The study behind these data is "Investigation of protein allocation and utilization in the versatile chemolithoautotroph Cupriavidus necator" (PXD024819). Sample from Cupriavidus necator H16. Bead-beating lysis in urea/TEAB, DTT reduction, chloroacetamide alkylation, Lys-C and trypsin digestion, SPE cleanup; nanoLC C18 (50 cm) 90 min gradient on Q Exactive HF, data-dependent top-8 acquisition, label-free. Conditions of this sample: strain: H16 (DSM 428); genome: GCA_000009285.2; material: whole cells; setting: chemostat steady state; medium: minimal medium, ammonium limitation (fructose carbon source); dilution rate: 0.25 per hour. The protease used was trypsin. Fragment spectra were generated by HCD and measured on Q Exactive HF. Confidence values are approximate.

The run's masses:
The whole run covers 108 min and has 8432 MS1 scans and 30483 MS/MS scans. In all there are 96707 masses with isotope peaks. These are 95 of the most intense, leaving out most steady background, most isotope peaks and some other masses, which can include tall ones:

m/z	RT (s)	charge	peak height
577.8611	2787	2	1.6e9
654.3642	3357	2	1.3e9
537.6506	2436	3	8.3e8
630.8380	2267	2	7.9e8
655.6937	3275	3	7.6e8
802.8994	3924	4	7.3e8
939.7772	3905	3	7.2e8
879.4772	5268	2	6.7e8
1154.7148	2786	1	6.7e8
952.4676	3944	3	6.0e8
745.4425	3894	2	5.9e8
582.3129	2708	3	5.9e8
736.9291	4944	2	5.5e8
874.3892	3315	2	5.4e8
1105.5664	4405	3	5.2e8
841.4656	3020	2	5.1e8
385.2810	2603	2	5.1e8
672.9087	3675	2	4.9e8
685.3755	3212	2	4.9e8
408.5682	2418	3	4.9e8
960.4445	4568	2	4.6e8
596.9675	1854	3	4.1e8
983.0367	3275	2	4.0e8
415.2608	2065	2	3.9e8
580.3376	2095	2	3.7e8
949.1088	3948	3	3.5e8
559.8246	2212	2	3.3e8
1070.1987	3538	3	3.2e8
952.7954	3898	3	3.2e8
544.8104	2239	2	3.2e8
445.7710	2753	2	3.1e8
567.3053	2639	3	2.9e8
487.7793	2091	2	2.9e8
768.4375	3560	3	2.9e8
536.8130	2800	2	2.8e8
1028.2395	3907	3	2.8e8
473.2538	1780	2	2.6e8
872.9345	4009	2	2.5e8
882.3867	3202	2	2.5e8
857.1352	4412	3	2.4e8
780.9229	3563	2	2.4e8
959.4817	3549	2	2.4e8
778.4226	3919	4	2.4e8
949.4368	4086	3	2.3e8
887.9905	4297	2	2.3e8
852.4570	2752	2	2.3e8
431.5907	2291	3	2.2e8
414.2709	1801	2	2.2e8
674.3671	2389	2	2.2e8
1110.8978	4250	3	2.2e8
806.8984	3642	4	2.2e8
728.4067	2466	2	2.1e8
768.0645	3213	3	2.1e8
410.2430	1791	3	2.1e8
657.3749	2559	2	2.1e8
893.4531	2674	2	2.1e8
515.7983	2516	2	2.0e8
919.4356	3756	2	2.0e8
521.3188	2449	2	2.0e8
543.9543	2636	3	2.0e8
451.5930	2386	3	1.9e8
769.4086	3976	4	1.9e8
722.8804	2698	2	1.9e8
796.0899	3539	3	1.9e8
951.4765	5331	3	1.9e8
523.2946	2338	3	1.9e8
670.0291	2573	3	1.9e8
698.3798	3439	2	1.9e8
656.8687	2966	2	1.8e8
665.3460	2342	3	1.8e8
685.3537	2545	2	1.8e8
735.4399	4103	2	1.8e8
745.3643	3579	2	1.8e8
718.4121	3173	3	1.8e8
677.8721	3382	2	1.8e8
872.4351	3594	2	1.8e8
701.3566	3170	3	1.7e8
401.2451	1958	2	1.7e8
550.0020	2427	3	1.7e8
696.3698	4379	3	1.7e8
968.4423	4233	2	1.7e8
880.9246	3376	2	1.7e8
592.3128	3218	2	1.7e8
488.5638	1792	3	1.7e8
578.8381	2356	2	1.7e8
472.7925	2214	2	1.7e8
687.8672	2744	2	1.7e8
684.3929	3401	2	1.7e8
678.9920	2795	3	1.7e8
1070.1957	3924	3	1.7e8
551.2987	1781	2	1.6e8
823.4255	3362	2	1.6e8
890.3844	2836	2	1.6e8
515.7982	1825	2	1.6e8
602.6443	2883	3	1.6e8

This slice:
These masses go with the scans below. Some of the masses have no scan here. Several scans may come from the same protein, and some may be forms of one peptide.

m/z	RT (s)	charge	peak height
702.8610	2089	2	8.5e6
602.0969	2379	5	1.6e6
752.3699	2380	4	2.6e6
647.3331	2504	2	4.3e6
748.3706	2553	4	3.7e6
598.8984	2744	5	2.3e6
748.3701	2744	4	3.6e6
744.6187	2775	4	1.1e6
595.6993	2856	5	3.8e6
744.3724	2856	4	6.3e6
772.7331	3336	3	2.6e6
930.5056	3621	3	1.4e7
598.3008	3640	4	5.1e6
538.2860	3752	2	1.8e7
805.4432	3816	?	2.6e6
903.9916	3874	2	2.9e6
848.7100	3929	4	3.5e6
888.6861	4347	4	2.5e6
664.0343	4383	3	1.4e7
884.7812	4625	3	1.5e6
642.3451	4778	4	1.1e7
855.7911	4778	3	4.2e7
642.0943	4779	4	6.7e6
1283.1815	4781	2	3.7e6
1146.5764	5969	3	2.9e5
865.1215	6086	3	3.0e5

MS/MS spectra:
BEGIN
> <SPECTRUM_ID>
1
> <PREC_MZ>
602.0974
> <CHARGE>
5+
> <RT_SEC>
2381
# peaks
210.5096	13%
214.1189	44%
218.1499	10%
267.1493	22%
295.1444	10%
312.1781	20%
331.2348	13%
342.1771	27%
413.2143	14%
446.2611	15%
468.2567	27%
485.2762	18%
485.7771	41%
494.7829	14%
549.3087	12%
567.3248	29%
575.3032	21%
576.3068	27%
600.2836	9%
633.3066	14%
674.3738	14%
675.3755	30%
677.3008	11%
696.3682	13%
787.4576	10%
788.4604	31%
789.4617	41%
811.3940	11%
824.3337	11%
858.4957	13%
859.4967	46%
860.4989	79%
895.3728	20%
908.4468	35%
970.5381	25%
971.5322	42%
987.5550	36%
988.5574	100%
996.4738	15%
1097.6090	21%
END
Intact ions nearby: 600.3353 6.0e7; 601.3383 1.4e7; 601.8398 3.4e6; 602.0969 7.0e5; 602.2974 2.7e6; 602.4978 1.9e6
Peptide call: DRPVVEDGQIVIRPM(+15.99)NYLAM(+15.99)SYDHR
Match probability: 90%
Source protein: Dihydrolipoyllysine-residue succinyltransferase component of 2-oxoglutarate dehydrogenase complex (sucB, P52993)
Annotation:
| m/z | ion |
|---|---|
| 312.1781 | y2 |
| 677.3008 | y5 |
| 824.3337 | y6 |
| 895.3728 | y7 |
| 600.2836 | y14^3 |
| 633.3066 | y15^3 |
| 468.2567 | b4 |
| 567.3248 | b5 |
| 696.3682 | b6 |
| 811.3940 | b7 |
| 996.4738 | b9 |
| 549.3087 | b5-H2O |

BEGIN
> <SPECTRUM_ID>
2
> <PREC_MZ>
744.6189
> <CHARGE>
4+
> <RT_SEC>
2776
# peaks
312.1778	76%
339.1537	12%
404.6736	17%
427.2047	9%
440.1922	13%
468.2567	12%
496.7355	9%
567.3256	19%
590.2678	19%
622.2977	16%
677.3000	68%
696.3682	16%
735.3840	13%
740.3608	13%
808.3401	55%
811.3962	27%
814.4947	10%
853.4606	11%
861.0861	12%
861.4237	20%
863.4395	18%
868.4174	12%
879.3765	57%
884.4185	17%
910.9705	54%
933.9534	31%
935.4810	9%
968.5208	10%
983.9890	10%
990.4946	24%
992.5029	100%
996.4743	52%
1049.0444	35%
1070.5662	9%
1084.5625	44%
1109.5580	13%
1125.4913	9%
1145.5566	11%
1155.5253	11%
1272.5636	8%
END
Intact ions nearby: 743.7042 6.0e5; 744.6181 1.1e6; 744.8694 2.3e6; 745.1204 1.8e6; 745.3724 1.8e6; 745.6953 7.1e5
Relative to scan 1, the neutral mass is about 31.00 Da lighter. Recurring here: that scan's b4, b5, b6, b7, b9, y2 and y5.
Peptide call: DRPVVEDGQIVIRPMN(+0.98)YLAMSYDHR
Match probability: 98%
Source protein: Dihydrolipoyllysine-residue succinyltransferase component of 2-oxoglutarate dehydrogenase complex (sucB, P52993)
Annotation:
| m/z | ion |
|---|---|
| 312.1778 | y2 |
| 427.2047 | y3 |
| 590.2678 | y4 |
| 677.3000 | y5 |
| 339.1537 | y5^2 |
| 808.3401 | y6 |
| 404.6736 | y6^2 |
| 879.3765 | y7 |
| 440.1922 | y7^2 |
| 496.7355 | y8^2 |
| 1155.5253 | y9 |
| 884.4185 | y14^2 |
| 933.9534 | y15^2 |
| 990.4946 | y16^2 |
| 468.2567 | b4 |
| 567.3256 | b5 |
| 696.3682 | b6 |
| 811.3962 | b7 |
| 868.4174 | b8 |
| 996.4743 | b9 |
| 1109.5580 | b10 |
| 853.4606 | b15^2 |
| 910.9705 | b16^2 |
| 992.5029 | b17^2 |
| 1049.0444 | b18^2 |
| 1084.5625 | b19^2 |
| 983.9890 | b17-NH3^2 |
| 740.3608 | p-NH3^4 |

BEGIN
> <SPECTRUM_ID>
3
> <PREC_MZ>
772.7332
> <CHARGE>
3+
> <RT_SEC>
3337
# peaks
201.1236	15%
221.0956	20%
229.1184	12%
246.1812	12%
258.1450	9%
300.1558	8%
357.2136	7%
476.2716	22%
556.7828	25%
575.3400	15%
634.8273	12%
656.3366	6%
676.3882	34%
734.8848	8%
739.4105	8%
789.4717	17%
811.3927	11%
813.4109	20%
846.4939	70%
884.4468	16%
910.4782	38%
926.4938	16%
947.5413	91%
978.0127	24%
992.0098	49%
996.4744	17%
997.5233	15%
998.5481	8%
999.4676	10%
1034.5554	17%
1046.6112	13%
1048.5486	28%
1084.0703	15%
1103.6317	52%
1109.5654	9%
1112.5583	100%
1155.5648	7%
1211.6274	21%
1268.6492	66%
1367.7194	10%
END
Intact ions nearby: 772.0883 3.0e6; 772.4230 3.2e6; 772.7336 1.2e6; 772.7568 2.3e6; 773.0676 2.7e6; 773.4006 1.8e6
Against scan 2, this peptide measures about 659.27 Da lighter. The peaks in common include that scan's b7, b9 and b10.
Peptide call: DRPVVEDGQIVIRPMNYLAM
Match probability: 90%
Source protein: Dihydrolipoyllysine-residue succinyltransferase component of 2-oxoglutarate dehydrogenase complex (sucB, P52993)
Annotation:
| m/z | ion |
|---|---|
| 221.0956 | y2 |
| 811.3927 | b7 |
| 996.4744 | b9 |
| 1109.5654 | b10 |
| 739.4105 | b13^2 |
| 910.4782 | b16^2 |
| 992.0098 | b17^2 |
| 1048.5486 | b18^2 |
| 1084.0703 | b19^2 |

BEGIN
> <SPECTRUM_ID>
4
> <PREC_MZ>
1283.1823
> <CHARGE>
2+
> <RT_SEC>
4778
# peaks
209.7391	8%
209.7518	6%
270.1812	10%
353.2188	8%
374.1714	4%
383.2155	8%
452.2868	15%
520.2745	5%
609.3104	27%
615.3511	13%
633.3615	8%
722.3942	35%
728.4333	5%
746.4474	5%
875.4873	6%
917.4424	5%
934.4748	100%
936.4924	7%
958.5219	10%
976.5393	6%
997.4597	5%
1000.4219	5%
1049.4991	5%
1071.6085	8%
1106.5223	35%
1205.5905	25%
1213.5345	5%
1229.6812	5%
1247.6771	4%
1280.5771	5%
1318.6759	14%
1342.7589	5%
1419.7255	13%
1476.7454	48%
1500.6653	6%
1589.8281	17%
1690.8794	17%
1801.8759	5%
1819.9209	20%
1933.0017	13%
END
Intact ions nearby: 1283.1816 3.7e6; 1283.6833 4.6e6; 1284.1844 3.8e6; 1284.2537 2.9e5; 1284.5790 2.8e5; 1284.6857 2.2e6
Peptide call: GLVYSIIETLGTLVGDPDLPEHAR
Match probability: 99%
Source protein: Major surface protein 3 (H16_A2393, Q0K933)
Annotation:
| m/z | ion |
|---|---|
| 383.2155 | y3 |
| 609.3104 | y5 |
| 722.3942 | y6 |
| 934.4748 | y8 |
| 1049.4991 | y9 |
| 1106.5223 | y10 |
| 1205.5905 | y11 |
| 1318.6759 | y12 |
| 1419.7255 | y13 |
| 1476.7454 | y14 |
| 1589.8281 | y15 |
| 1690.8794 | y16 |
| 1819.9209 | y17 |
| 1933.0017 | y18 |
| 270.1812 | b3 |
| 520.2745 | b5 |
| 633.3615 | b6 |
| 746.4474 | b7 |
| 875.4873 | b8 |
| 976.5393 | b9 |
| 1247.6771 | b12 |
| 917.4424 | y8-NH3 |
| 615.3511 | b6-H2O |
| 728.4333 | b7-H2O |
| 958.5219 | b9-H2O |
| 1071.6085 | b10-H2O |
| 1229.6812 | b12-H2O |
| 1342.7589 | b13-H2O |

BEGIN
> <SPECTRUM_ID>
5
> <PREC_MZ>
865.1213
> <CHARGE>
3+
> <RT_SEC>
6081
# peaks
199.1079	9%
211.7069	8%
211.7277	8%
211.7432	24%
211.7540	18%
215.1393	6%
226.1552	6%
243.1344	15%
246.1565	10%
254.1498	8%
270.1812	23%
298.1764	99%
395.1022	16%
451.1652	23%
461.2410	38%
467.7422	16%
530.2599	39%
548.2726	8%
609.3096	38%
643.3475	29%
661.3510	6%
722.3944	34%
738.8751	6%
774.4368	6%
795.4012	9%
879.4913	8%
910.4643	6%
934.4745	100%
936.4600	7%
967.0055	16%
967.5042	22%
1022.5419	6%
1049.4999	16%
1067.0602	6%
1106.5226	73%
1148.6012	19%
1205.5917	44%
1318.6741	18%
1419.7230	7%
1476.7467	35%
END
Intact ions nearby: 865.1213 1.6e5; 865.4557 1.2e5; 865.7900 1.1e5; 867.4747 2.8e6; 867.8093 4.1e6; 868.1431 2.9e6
Against scan 4, the neutral mass is about 27.99 Da heavier. Recurring here: that scan's y6, y8, y9, y10, y11, y12, y13 and y14. Moved by the same mass: that scan's b3 to 298.1764, b5 to 548.2726, b6 to 661.3510, b7 to 774.4368.
Peptide call: (+27.99)-GLVYSIIETLGTLVGDPDLPEHAR
Match probability: 90%
Source protein: Major surface protein 3 (H16_A2393, Q0K933)
Annotation:
| m/z | ion |
|---|---|
| 246.1565 | y2 |
| 609.3096 | y5 |
| 722.3944 | y6 |
| 934.4745 | y8 |
| 467.7422 | y8^2 |
| 1049.4999 | y9 |
| 1106.5226 | y10 |
| 1205.5917 | y11 |
| 1318.6741 | y12 |
| 1419.7230 | y13 |
| 1476.7467 | y14 |
| 738.8751 | y14^2 |
| 910.4643 | y17^2 |
| 967.0055 | y18^2 |
| 1067.0602 | y20^2 |
| 1148.6012 | y21^2 |
| 199.1079 | b2 |
| 298.1764 | b3 |
| 461.2410 | b4 |
| 548.2726 | b5 |
| 661.3510 | b6 |
| 774.4368 | b7 |
| 530.2599 | b5-H2O |
| 643.3475 | b6-H2O |
| 270.1812 | a3 |
| 215.1393 | internal TL |
| 243.1344 | internal IE |
| 967.5042 | y18^2+i |

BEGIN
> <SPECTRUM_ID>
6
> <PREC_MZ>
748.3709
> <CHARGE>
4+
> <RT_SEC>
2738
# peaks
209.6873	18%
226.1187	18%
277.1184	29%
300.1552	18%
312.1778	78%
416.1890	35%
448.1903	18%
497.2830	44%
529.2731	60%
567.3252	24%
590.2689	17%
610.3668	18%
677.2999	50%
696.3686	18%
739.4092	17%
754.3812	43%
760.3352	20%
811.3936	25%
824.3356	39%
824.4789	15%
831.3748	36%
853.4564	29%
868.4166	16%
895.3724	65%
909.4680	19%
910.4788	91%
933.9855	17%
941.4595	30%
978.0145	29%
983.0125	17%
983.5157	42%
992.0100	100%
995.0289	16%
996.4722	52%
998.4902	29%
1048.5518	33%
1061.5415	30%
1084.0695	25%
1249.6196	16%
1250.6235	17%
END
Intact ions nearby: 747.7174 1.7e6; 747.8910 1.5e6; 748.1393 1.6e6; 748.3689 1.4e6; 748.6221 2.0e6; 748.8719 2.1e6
Relative to scan 1, this peptide measures about 16.00 Da lighter. The peaks in common include scan 1's b5, b6, b7, b9, y2, y5, y6 and y7.
Peptide call: DRPVVEDGQIVIRPMNYLAM(+15.99)SYDHR
Match probability: 99%
Source protein: Dihydrolipoyllysine-residue succinyltransferase component of 2-oxoglutarate dehydrogenase complex (sucB, P52993)
Annotation:
| m/z | ion |
|---|---|
| 312.1778 | y2 |
| 590.2689 | y4 |
| 677.2999 | y5 |
| 824.3356 | y6 |
| 895.3724 | y7 |
| 448.1903 | y7^2 |
| 941.4595 | y15^2 |
| 567.3252 | b5 |
| 696.3686 | b6 |
| 811.3936 | b7 |
| 868.4166 | b8 |
| 996.4722 | b9 |
| 739.4092 | b13^2 |
| 853.4564 | b15^2 |
| 910.4788 | b16^2 |
| 992.0100 | b17^2 |
| 1048.5518 | b18^2 |
| 1084.0695 | b19^2 |
| 760.3352 | y6-CH4SO |
| 831.3748 | y7-CH4SO |
| 416.1890 | y7-CH4SO^2 |
| 226.1187 | b4-NH3^2 |
| 983.0125 | b17-H2O^2 |

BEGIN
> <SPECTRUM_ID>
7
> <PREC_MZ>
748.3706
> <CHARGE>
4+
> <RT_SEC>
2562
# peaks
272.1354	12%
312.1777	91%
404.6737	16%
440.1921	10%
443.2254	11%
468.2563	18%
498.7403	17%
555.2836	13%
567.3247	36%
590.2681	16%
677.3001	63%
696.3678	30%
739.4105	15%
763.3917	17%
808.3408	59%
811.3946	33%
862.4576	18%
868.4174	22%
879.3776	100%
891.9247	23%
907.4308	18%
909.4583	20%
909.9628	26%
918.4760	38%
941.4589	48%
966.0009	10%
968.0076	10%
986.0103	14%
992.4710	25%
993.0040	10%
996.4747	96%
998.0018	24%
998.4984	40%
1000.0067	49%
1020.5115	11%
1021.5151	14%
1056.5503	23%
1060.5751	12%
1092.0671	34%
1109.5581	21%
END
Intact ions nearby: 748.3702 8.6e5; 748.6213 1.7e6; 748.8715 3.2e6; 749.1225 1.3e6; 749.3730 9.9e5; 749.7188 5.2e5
Same precursor as scan 6, but 3 min earlier. A modification may sit on another residue here, which would move the fragments between the two sites. Recurring here: that scan's b7, b8, b9, b13^2, y2, y4, y5 and y15^2.
Peptide call: DRPVVEDGQIVIRPM(+15.99)NYLAMSYDHR
Match probability: 99%
Source protein: Dihydrolipoyllysine-residue succinyltransferase component of 2-oxoglutarate dehydrogenase complex (sucB, P52993)
Annotation:
| m/z | ion |
|---|---|
| 312.1777 | y2 |
| 590.2681 | y4 |
| 677.3001 | y5 |
| 808.3408 | y6 |
| 404.6737 | y6^2 |
| 879.3776 | y7 |
| 440.1921 | y7^2 |
| 992.4710 | y8 |
| 891.9247 | y14^2 |
| 941.4589 | y15^2 |
| 998.0018 | y16^2 |
| 272.1354 | b2 |
| 468.2563 | b4 |
| 567.3247 | b5 |
| 696.3678 | b6 |
| 811.3946 | b7 |
| 868.4174 | b8 |
| 996.4747 | b9 |
| 498.7403 | b9^2 |
| 1109.5581 | b10 |
| 555.2836 | b10^2 |
| 739.4105 | b13^2 |
| 918.4760 | b16^2 |
| 1000.0067 | b17^2 |
| 1056.5503 | b18^2 |
| 1092.0671 | b19^2 |
| 909.4583 | y15-CH4SO^2 |
| 966.0009 | y16-CH4SO^2 |
| 909.9628 | b16-NH3^2 |
| 998.4984 | y16^2+i |

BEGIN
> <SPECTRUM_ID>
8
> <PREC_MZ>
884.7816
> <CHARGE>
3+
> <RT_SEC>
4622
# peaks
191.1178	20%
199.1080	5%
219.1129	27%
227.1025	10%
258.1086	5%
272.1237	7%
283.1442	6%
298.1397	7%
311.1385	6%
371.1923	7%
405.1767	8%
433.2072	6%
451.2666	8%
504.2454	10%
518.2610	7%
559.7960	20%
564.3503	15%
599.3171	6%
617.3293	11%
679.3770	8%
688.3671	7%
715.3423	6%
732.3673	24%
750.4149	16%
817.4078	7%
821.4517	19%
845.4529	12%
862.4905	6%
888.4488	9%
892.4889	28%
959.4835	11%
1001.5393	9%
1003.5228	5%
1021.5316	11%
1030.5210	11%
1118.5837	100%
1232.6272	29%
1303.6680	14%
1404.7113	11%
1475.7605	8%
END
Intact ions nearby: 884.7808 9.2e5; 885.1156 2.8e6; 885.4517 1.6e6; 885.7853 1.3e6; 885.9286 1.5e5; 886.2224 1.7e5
Peptide call: AFVDALAEAAAFATANPEAAADIYLR
Match probability: 99%
Source protein: ABC transporter substrate-binding protein (H16_B2219, Q0JZ23)
Annotation:
| m/z | ion |
|---|---|
| 451.2666 | y3 |
| 564.3503 | y4 |
| 679.3770 | y5 |
| 750.4149 | y6 |
| 821.4517 | y7 |
| 892.4889 | y8 |
| 1021.5316 | y9 |
| 1118.5837 | y10 |
| 559.7960 | y10^2 |
| 1232.6272 | y11 |
| 1303.6680 | y12 |
| 1404.7113 | y13 |
| 1475.7605 | y14 |
| 219.1129 | b2 |
| 433.2072 | b4 |
| 504.2454 | b5 |
| 617.3293 | b6 |
| 688.3671 | b7 |
| 817.4078 | b8 |
| 888.4488 | b9 |
| 959.4835 | b10 |
| 1030.5210 | b11 |
| 1003.5228 | y9-H2O |
| 599.3171 | b6-H2O |
| 191.1178 | a2 |
| 199.1080 | internal PE-CO |
| 227.1025 | internal PE |
| 258.1086 | internal AAD |
| 272.1237 | internal AEA |
| 298.1397 | internal PEA |
| 371.1923 | internal DALA |

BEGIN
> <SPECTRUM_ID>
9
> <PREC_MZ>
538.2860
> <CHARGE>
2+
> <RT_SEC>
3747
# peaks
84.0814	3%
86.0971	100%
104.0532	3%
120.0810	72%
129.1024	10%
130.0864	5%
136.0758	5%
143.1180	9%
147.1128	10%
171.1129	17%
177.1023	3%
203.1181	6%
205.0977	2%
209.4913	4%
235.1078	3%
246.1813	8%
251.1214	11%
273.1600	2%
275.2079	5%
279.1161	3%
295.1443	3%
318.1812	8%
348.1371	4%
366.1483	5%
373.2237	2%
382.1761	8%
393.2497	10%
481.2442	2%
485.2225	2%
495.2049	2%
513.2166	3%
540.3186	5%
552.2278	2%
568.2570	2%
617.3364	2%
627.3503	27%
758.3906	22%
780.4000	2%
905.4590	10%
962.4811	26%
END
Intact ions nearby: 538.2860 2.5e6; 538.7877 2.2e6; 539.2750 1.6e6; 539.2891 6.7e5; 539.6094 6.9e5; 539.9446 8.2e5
Peptide call: LGFMSFFVK
Match probability: 99%
Source protein: Dihydrolipoyllysine-residue succinyltransferase component of 2-oxoglutarate dehydrogenase complex (sucB, P52993)
Annotation:
| m/z | ion |
|---|---|
| 147.1128 | y1 |
| 246.1813 | y2 |
| 393.2497 | y3 |
| 540.3186 | y4 |
| 627.3503 | y5 |
| 758.3906 | y6 |
| 905.4590 | y7 |
| 962.4811 | y8 |
| 171.1129 | b2 |
| 318.1812 | b3 |
| 129.1024 | y1-H2O |
| 130.0864 | y1-NH3 |
| 143.1180 | a2 |
| 177.1023 | internal GF-CO |
| 205.0977 | internal GF |
| 235.1078 | internal SF |
| 251.1214 | internal FM-CO |
| 279.1161 | internal FM |
| 295.1443 | internal FF |
| 348.1371 | internal FMS-H2O |
| 366.1483 | internal FMS |
| 382.1761 | internal SFF |
| 481.2442 | internal SFFV |
| 513.2166 | internal FMSF |
| 84.0814 | imm. K-NH3 |
| 86.0971 | imm. L/I |
| 104.0532 | imm. M |
| 120.0810 | imm. F |

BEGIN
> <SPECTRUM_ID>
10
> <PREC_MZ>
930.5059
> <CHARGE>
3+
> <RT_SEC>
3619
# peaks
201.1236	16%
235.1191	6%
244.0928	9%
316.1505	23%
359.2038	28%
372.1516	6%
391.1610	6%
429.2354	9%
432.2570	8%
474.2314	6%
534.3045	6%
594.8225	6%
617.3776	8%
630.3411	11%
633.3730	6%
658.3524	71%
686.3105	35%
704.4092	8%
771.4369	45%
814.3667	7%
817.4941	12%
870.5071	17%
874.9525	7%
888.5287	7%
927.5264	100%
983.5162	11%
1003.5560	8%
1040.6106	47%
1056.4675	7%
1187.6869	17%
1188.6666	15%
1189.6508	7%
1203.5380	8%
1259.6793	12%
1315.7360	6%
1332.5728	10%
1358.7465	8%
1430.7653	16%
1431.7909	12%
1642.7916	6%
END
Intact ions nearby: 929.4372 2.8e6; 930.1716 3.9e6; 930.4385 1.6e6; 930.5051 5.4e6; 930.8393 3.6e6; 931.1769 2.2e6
Peptide call: SIPHVVAIADGQAVDQFIGVLPESGLR picked at isotope +1
Match probability: 99%
Source protein: Thioredoxin (trxA, Q0K7Z7)
Annotation:
| m/z | ion |
|---|---|
| 432.2570 | y4 |
| 658.3524 | y6 |
| 771.4369 | y7 |
| 870.5071 | y8 |
| 927.5264 | y9 |
| 1040.6106 | y10 |
| 1187.6869 | y11 |
| 1315.7360 | y12 |
| 1430.7653 | y13 |
| 201.1236 | b2 |
| 534.3045 | b5 |
| 633.3730 | b6 |
| 704.4092 | b7 |
| 817.4941 | b8 |
| 888.5287 | b9 |
| 1003.5560 | b10 |
| 594.8225 | b12^2 |
| 1259.6793 | b13 |
| 630.3411 | b13^2 |
| 1358.7465 | b14 |
| 874.9525 | b17^2 |
| 235.1191 | internal PH |
| 244.0928 | internal DQ |
| 372.1516 | internal ADGQ |
| 391.1610 | internal DQF |
| 617.3776 | internal PHVVAI |

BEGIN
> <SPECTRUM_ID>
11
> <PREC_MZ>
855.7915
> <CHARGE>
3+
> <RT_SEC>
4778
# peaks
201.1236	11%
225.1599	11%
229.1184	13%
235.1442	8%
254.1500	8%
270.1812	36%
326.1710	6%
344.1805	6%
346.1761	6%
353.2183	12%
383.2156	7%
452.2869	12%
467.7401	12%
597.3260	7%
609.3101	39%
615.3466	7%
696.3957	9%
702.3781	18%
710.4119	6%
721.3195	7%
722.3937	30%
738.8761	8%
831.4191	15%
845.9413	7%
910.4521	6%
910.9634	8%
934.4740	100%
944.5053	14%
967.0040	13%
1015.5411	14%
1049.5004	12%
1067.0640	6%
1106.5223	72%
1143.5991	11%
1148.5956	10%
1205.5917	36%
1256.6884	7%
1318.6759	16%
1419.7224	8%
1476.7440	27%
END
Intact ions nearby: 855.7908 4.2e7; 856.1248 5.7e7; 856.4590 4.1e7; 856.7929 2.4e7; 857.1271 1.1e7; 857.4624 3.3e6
The same neutral mass as scan 4, in a different charge state and at about the same time. The peaks in common include that scan's y6, y8, y9, y10, y11, y12, y13 and y14.
Peptide call: GLVYSIIETLGTLVGDPDLPEHAR
Match probability: 99%
Source protein: Major surface protein 3 (H16_A2393, Q0K933)
Annotation:
| m/z | ion |
|---|---|
| 383.2156 | y3 |
| 609.3101 | y5 |
| 722.3937 | y6 |
| 934.4740 | y8 |
| 467.7401 | y8^2 |
| 1049.5004 | y9 |
| 1106.5223 | y10 |
| 1205.5917 | y11 |
| 1318.6759 | y12 |
| 1419.7224 | y13 |
| 1476.7440 | y14 |
| 738.8761 | y14^2 |
| 845.9413 | y16^2 |
| 967.0040 | y18^2 |
| 1067.0640 | y20^2 |
| 1148.5956 | y21^2 |
| 270.1812 | b3 |
| 615.3466 | b6-H2O |
| 201.1236 | internal SI |
| 229.1184 | internal DL |
| 326.1710 | internal PDL |
| 344.1805 | internal IET |

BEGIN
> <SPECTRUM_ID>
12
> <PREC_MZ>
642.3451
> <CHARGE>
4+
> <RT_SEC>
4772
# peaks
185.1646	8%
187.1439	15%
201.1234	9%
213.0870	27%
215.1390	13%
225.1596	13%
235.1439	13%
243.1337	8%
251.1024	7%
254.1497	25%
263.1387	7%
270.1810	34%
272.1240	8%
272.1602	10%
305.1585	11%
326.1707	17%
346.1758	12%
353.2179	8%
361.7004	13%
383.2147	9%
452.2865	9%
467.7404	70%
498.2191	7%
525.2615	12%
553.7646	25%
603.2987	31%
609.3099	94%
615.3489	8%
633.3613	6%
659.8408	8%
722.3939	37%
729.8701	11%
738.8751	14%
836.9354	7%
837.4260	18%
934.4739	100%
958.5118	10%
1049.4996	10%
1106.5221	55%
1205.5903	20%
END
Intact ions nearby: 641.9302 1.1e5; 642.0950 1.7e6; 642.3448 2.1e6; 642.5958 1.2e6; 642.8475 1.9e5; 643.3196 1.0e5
Peptide call: GLVYSIIETLGTLVGDPDLPEHAR picked at isotope +1
Match probability: 99%
Source protein: Major surface protein 3 (H16_A2393, Q0K933)
Annotation:
| m/z | ion |
|---|---|
| 383.2147 | y3 |
| 609.3099 | y5 |
| 305.1585 | y5^2 |
| 722.3939 | y6 |
| 361.7004 | y6^2 |
| 837.4260 | y7 |
| 934.4739 | y8 |
| 467.7404 | y8^2 |
| 1049.4996 | y9 |
| 1106.5221 | y10 |
| 553.7646 | y10^2 |
| 1205.5903 | y11 |
| 603.2987 | y11^2 |
| 659.8408 | y12^2 |
| 738.8751 | y14^2 |
| 270.1810 | b3 |
| 633.3613 | b6 |
| 729.8701 | y14-H2O^2 |
| 836.9354 | y16-H2O^2 |
| 615.3489 | b6-H2O |
| 187.1439 | internal TL-CO |
| 201.1234 | internal SI |
| 213.0870 | internal DP |
| 215.1390 | internal TL |
| 235.1439 | internal VY-CO |
| 243.1337 | internal IE |
| 251.1024 | internal YS |
| 254.1497 | internal TLG-H2O |
| 263.1387 | internal VY |
| 272.1240 | internal VGD |
| 272.1602 | internal TLG |
| 326.1707 | internal PDL |

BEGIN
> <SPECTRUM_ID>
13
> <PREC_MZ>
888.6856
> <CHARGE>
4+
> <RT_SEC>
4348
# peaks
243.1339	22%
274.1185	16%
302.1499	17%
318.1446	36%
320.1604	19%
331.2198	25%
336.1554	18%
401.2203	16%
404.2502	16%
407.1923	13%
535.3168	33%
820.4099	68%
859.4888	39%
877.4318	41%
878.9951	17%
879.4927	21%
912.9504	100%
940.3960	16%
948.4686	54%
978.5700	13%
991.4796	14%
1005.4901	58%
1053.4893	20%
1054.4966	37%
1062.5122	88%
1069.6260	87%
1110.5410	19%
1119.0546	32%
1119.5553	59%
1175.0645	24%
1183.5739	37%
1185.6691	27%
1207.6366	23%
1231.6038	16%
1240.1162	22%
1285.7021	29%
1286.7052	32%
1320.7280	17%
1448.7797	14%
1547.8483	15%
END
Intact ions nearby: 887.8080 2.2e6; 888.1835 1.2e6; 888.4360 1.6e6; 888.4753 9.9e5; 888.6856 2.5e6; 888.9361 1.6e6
Peptide call: no reliable match

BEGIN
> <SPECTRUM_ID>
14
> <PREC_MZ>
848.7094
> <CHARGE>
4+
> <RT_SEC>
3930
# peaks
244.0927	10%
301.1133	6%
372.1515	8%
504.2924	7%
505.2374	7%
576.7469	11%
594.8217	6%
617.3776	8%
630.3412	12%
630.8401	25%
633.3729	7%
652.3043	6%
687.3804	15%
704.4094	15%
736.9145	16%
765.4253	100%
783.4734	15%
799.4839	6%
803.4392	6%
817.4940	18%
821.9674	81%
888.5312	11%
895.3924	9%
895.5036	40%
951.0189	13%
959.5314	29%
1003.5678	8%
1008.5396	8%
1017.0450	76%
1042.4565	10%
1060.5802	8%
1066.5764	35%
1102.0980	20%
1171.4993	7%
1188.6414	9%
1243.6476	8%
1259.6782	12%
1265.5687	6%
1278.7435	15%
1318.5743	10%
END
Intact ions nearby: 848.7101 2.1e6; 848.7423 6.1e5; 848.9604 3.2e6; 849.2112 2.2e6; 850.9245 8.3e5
Peptide call: SIPHVVAIADGQAVDQFIGVLPESGLREFLGR picked at isotope +1
Match probability: 90%
Source protein: Thioredoxin (trxA, Q0K7Z7)
Annotation:
| m/z | ion |
|---|---|
| 630.8401 | y11^2 |
| 687.3804 | y12^2 |
| 736.9145 | y13^2 |
| 765.4253 | y14^2 |
| 821.9674 | y15^2 |
| 895.5036 | y16^2 |
| 959.5314 | y17^2 |
| 1017.0450 | y18^2 |
| 1066.5764 | y19^2 |
| 1102.0980 | y20^2 |
| 633.3729 | b6 |
| 704.4094 | b7 |
| 817.4940 | b8 |
| 888.5312 | b9 |
| 1060.5802 | b11 |
| 1188.6414 | b12 |
| 594.8217 | b12^2 |
| 1259.6782 | b13 |
| 630.3412 | b13^2 |
| 1243.6476 | y11-NH3 |
| 951.0189 | y17-NH3^2 |
| 1008.5396 | y18-NH3^2 |
| 799.4839 | b8-H2O |
| 244.0927 | internal DQ |
| 301.1133 | internal DGQ |
| 372.1515 | internal ADGQ |
| 504.2924 | internal PHVVA |
| 617.3776 | internal PHVVAI |

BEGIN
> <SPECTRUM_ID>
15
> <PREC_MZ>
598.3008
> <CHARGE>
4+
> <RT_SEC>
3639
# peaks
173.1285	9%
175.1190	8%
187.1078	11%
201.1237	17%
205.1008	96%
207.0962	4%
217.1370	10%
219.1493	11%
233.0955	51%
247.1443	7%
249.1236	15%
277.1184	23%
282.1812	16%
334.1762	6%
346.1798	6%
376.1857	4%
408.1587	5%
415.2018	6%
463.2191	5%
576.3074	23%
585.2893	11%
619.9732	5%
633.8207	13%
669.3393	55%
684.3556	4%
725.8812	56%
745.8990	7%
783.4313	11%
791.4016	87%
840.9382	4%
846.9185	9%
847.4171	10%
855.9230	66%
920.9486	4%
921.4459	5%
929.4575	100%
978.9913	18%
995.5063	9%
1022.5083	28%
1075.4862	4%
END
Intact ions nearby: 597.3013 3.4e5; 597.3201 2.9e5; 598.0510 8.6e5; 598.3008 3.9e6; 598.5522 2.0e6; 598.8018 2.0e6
Peptide call: TMLSVFEMLADRPDVVSHWR picked at isotope +1
Match probability: 99%
Source protein: Thioredoxin (trxA, Q0K7Z7)
Annotation:
| m/z | ion |
|---|---|
| 175.1190 | y1 |
| 585.2893 | y4 |
| 684.3556 | y5 |
| 783.4313 | y6 |
| 995.5063 | y8 |
| 576.3074 | y9^2 |
| 633.8207 | y10^2 |
| 669.3393 | y11^2 |
| 725.8812 | y12^2 |
| 791.4016 | y13^2 |
| 855.9230 | y14^2 |
| 929.4575 | y15^2 |
| 619.9732 | y15^3 |
| 978.9913 | y16^2 |
| 1022.5083 | y17^2 |
| 233.0955 | b2 |
| 346.1798 | b3 |
| 846.9185 | y14-H2O^2 |
| 847.4171 | y14-NH3^2 |
| 920.9486 | y15-NH3^2 |
| 415.2018 | b4-H2O |
| 205.1008 | a2 |
| 173.1285 | internal LS-CO |
| 187.1078 | internal SV |
| 201.1237 | internal LS |
| 219.1493 | internal VF-CO |
| 247.1443 | internal VF |
| 249.1236 | internal FE-CO |
| 277.1184 | internal FE |
| 334.1762 | internal SVF |
| 376.1857 | internal VFE |
| 408.1587 | internal FEM |
| 463.2191 | internal SVFE |
| 921.4459 | y15-NH3^2+i |

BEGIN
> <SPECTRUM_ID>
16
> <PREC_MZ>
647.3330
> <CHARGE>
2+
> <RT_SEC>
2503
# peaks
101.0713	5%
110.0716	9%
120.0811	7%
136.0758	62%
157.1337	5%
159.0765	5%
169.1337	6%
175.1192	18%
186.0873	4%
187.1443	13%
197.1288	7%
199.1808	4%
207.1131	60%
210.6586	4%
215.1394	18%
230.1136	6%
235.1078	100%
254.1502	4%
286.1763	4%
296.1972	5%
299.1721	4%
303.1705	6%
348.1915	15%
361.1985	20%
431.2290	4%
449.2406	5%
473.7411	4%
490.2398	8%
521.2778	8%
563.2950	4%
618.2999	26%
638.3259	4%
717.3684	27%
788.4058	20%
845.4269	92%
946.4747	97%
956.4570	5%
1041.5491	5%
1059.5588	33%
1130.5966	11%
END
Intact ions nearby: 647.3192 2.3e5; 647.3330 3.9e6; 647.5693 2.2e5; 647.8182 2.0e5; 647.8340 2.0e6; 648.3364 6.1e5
Peptide call: YALTGAVQEWR
Match probability: 99%
Source protein: Penicillin-binding protein activator LpoB (H16_B2202, Q0JZ40)
Annotation:
| m/z | ion |
|---|---|
| 175.1192 | y1 |
| 361.1985 | y2 |
| 490.2398 | y3 |
| 618.2999 | y4 |
| 717.3684 | y5 |
| 788.4058 | y6 |
| 845.4269 | y7 |
| 946.4747 | y8 |
| 473.7411 | y8^2 |
| 1059.5588 | y9 |
| 1130.5966 | y10 |
| 235.1078 | b2 |
| 348.1915 | b3 |
| 449.2406 | b4 |
| 1041.5491 | y9-H2O |
| 521.2778 | y9-H2O^2 |
| 431.2290 | b4-H2O |
| 207.1131 | a2 |
| 638.3259 | p-H2O^2 |
| 159.0765 | internal TG |
| 187.1443 | internal LT-CO |
| 197.1288 | internal LT-H2O |
| 215.1394 | internal LT |
| 230.1136 | internal TGA |
| 286.1763 | internal ALT |
| 299.1721 | internal AVQ |
| 101.0713 | imm. Q |
| 136.0758 | imm. Y |

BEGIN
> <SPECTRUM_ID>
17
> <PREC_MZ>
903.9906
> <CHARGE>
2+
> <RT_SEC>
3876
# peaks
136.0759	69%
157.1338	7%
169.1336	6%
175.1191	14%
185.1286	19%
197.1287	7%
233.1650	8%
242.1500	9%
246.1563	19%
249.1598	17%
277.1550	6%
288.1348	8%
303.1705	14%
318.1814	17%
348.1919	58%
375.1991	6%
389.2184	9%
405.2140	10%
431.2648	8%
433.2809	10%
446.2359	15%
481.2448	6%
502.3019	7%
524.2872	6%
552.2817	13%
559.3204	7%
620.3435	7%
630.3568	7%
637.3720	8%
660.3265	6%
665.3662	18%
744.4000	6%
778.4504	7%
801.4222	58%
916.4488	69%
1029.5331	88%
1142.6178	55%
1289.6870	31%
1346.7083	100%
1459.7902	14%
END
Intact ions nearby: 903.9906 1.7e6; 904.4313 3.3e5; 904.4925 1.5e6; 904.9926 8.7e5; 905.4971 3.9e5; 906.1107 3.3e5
Peptide call: LAYIGFLLDGNAIAEAR
Match probability: 99%
Source protein: Thioredoxin (trxA, Q0K7Z7)
Annotation:
| m/z | ion |
|---|---|
| 175.1191 | y1 |
| 246.1563 | y2 |
| 375.1991 | y3 |
| 446.2359 | y4 |
| 559.3204 | y5 |
| 630.3568 | y6 |
| 744.4000 | y7 |
| 801.4222 | y8 |
| 916.4488 | y9 |
| 1029.5331 | y10 |
| 1142.6178 | y11 |
| 1289.6870 | y12 |
| 1346.7083 | y13 |
| 1459.7902 | y14 |
| 185.1286 | b2 |
| 348.1919 | b3 |
| 665.3662 | b6 |
| 778.4504 | b7 |
| 157.1338 | a2 |
| 637.3720 | a6 |
| 249.1598 | internal YI-CO |
| 277.1550 | internal YI |
| 318.1814 | internal IGF |
| 405.2140 | internal AYIG |
| 431.2648 | internal IGFL |
| 481.2448 | internal YIGF |
| 136.0759 | imm. Y |

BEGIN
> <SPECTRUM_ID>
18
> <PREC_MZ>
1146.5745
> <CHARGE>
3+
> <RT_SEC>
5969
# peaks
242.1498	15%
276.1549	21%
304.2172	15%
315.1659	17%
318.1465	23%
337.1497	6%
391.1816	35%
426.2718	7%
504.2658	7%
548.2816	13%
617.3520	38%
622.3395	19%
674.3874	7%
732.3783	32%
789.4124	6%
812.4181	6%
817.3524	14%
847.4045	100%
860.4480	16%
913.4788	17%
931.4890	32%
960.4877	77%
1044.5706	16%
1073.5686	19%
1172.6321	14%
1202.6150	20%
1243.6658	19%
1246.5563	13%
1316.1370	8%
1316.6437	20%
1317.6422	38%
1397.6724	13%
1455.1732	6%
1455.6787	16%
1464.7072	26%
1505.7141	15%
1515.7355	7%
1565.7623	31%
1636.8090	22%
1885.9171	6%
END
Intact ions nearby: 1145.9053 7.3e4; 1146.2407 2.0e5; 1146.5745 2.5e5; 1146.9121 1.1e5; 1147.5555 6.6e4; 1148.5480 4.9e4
Peptide call: no confident match

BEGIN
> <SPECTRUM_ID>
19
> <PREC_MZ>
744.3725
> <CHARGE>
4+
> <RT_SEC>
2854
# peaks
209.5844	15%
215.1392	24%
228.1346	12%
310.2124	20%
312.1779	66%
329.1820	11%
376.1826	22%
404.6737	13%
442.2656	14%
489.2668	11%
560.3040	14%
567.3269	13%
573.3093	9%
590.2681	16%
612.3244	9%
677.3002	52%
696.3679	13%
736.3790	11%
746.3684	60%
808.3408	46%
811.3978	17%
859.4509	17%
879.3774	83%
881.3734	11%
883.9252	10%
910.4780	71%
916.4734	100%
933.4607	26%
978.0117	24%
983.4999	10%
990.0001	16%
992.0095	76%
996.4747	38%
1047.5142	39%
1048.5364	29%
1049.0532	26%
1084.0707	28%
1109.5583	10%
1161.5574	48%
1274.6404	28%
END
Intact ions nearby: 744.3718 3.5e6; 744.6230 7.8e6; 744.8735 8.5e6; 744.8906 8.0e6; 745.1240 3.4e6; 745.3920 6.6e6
Against scan 2, this peptide measures about 0.99 Da lighter. The peaks in common include scan 2's b9, b10, y2, y4, y5, y6, y6^2 and y7. Shifted by that mass, divided by the ion's charge: scan 2's b16^2 to 910.4780, b17^2 to 992.0095, b19^2 to 1084.0707, y14^2 to 883.9252, y15^2 to 933.4607.
Peptide call: DRPVVEDGQIVIRPMNYLAMSYDHR
Match probability: 99%
Source protein: Dihydrolipoyllysine-residue succinyltransferase component of 2-oxoglutarate dehydrogenase complex (sucB, P52993)
Annotation:
| m/z | ion |
|---|---|
| 312.1779 | y2 |
| 590.2681 | y4 |
| 677.3002 | y5 |
| 808.3408 | y6 |
| 404.6737 | y6^2 |
| 879.3774 | y7 |
| 883.9252 | y14^2 |
| 933.4607 | y15^2 |
| 990.0001 | y16^2 |
| 567.3269 | b5 |
| 696.3679 | b6 |
| 811.3978 | b7 |
| 996.4747 | b9 |
| 1109.5583 | b10 |
| 910.4780 | b16^2 |
| 992.0095 | b17^2 |
| 1084.0707 | b19^2 |
| 1274.6404 | b22^2 |
| 983.4999 | b17-NH3^2 |
Likely co-fragmented peptide: ITLNMGLGEAINDK, 2+, precursor 744.89. Ions: b2 215.1392, y3 376.1826, b4 442.2656, y4 489.2668, y5 560.3040, b5 573.3093, y7 746.3684, y8 859.4509, y9 916.4734, y10 1047.5142, y11 1161.5574

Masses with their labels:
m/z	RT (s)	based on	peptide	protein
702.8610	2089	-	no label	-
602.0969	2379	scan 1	DRPVVEDGQIVIRPM(+15.99)NYLAM(+15.99)SYDHR	sucB
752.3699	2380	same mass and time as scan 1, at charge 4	DRPVVEDGQIVIRPM(+15.99)NYLAM(+15.99)SYDHR	sucB
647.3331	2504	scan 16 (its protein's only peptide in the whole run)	YALTGAVQEWR	Penicillin-binding protein activator LpoB (Q0JZ40) (rests on one peptide)
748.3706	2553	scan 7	DRPVVEDGQIVIRPM(+15.99)NYLAMSYDHR	sucB
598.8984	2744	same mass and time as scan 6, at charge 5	DRPVVEDGQIVIRPMNYLAM(+15.99)SYDHR	sucB
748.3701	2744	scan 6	DRPVVEDGQIVIRPMNYLAM(+15.99)SYDHR	sucB
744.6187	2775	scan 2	DRPVVEDGQIVIRPMN(+0.98)YLAMSYDHR	sucB
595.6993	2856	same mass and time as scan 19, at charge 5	DRPVVEDGQIVIRPMNYLAMSYDHR	sucB
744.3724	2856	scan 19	DRPVVEDGQIVIRPMNYLAMSYDHR	sucB
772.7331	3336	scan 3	DRPVVEDGQIVIRPMNYLAM	sucB
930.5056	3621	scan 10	SIPHVVAIADGQAVDQFIGVLPESGLR picked at isotope +1	trxA
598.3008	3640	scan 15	TMLSVFEMLADRPDVVSHWR picked at isotope +1	trxA
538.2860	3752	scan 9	LGFMSFFVK	sucB
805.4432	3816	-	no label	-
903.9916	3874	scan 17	LAYIGFLLDGNAIAEAR	trxA
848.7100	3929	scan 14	SIPHVVAIADGQAVDQFIGVLPESGLREFLGR picked at isotope +1	trxA
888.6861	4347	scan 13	no label	-
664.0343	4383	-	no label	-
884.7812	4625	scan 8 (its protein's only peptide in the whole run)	AFVDALAEAAAFATANPEAAADIYLR	ABC transporter substrate-binding protein (Q0JZ23) (rests on one peptide)
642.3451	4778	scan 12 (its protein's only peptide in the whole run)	GLVYSIIETLGTLVGDPDLPEHAR picked at isotope +1	Major surface protein 3 (Q0K933) (rests on one peptide)
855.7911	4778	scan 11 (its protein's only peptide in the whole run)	GLVYSIIETLGTLVGDPDLPEHAR	Major surface protein 3 (Q0K933) (rests on one peptide)
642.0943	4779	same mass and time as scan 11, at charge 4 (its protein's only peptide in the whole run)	GLVYSIIETLGTLVGDPDLPEHAR	Major surface protein 3 (Q0K933) (rests on one peptide)
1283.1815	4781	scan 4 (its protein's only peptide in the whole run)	GLVYSIIETLGTLVGDPDLPEHAR	Major surface protein 3 (Q0K933) (rests on one peptide)
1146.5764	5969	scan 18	no label	-
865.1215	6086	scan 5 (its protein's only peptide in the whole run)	(+27.99)-GLVYSIIETLGTLVGDPDLPEHAR	Major surface protein 3 (Q0K933) (rests on one peptide)

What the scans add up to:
- Scans 1, 2, 3, 6, 7, 9 and 19: 3 peptides of Dihydrolipoyllysine-residue succinyltransferase component of 2-oxoglutarate dehydrogenase complex (sucB, P52993). These scans cover residues 243-251 and 364-388 of its 416 residues.
- Scans 10, 14, 15 and 17: 4 peptides of Thioredoxin (trxA, Q0K7Z7). These scans cover residues 73-104, 148-164 and 254-273 of its 281 residues.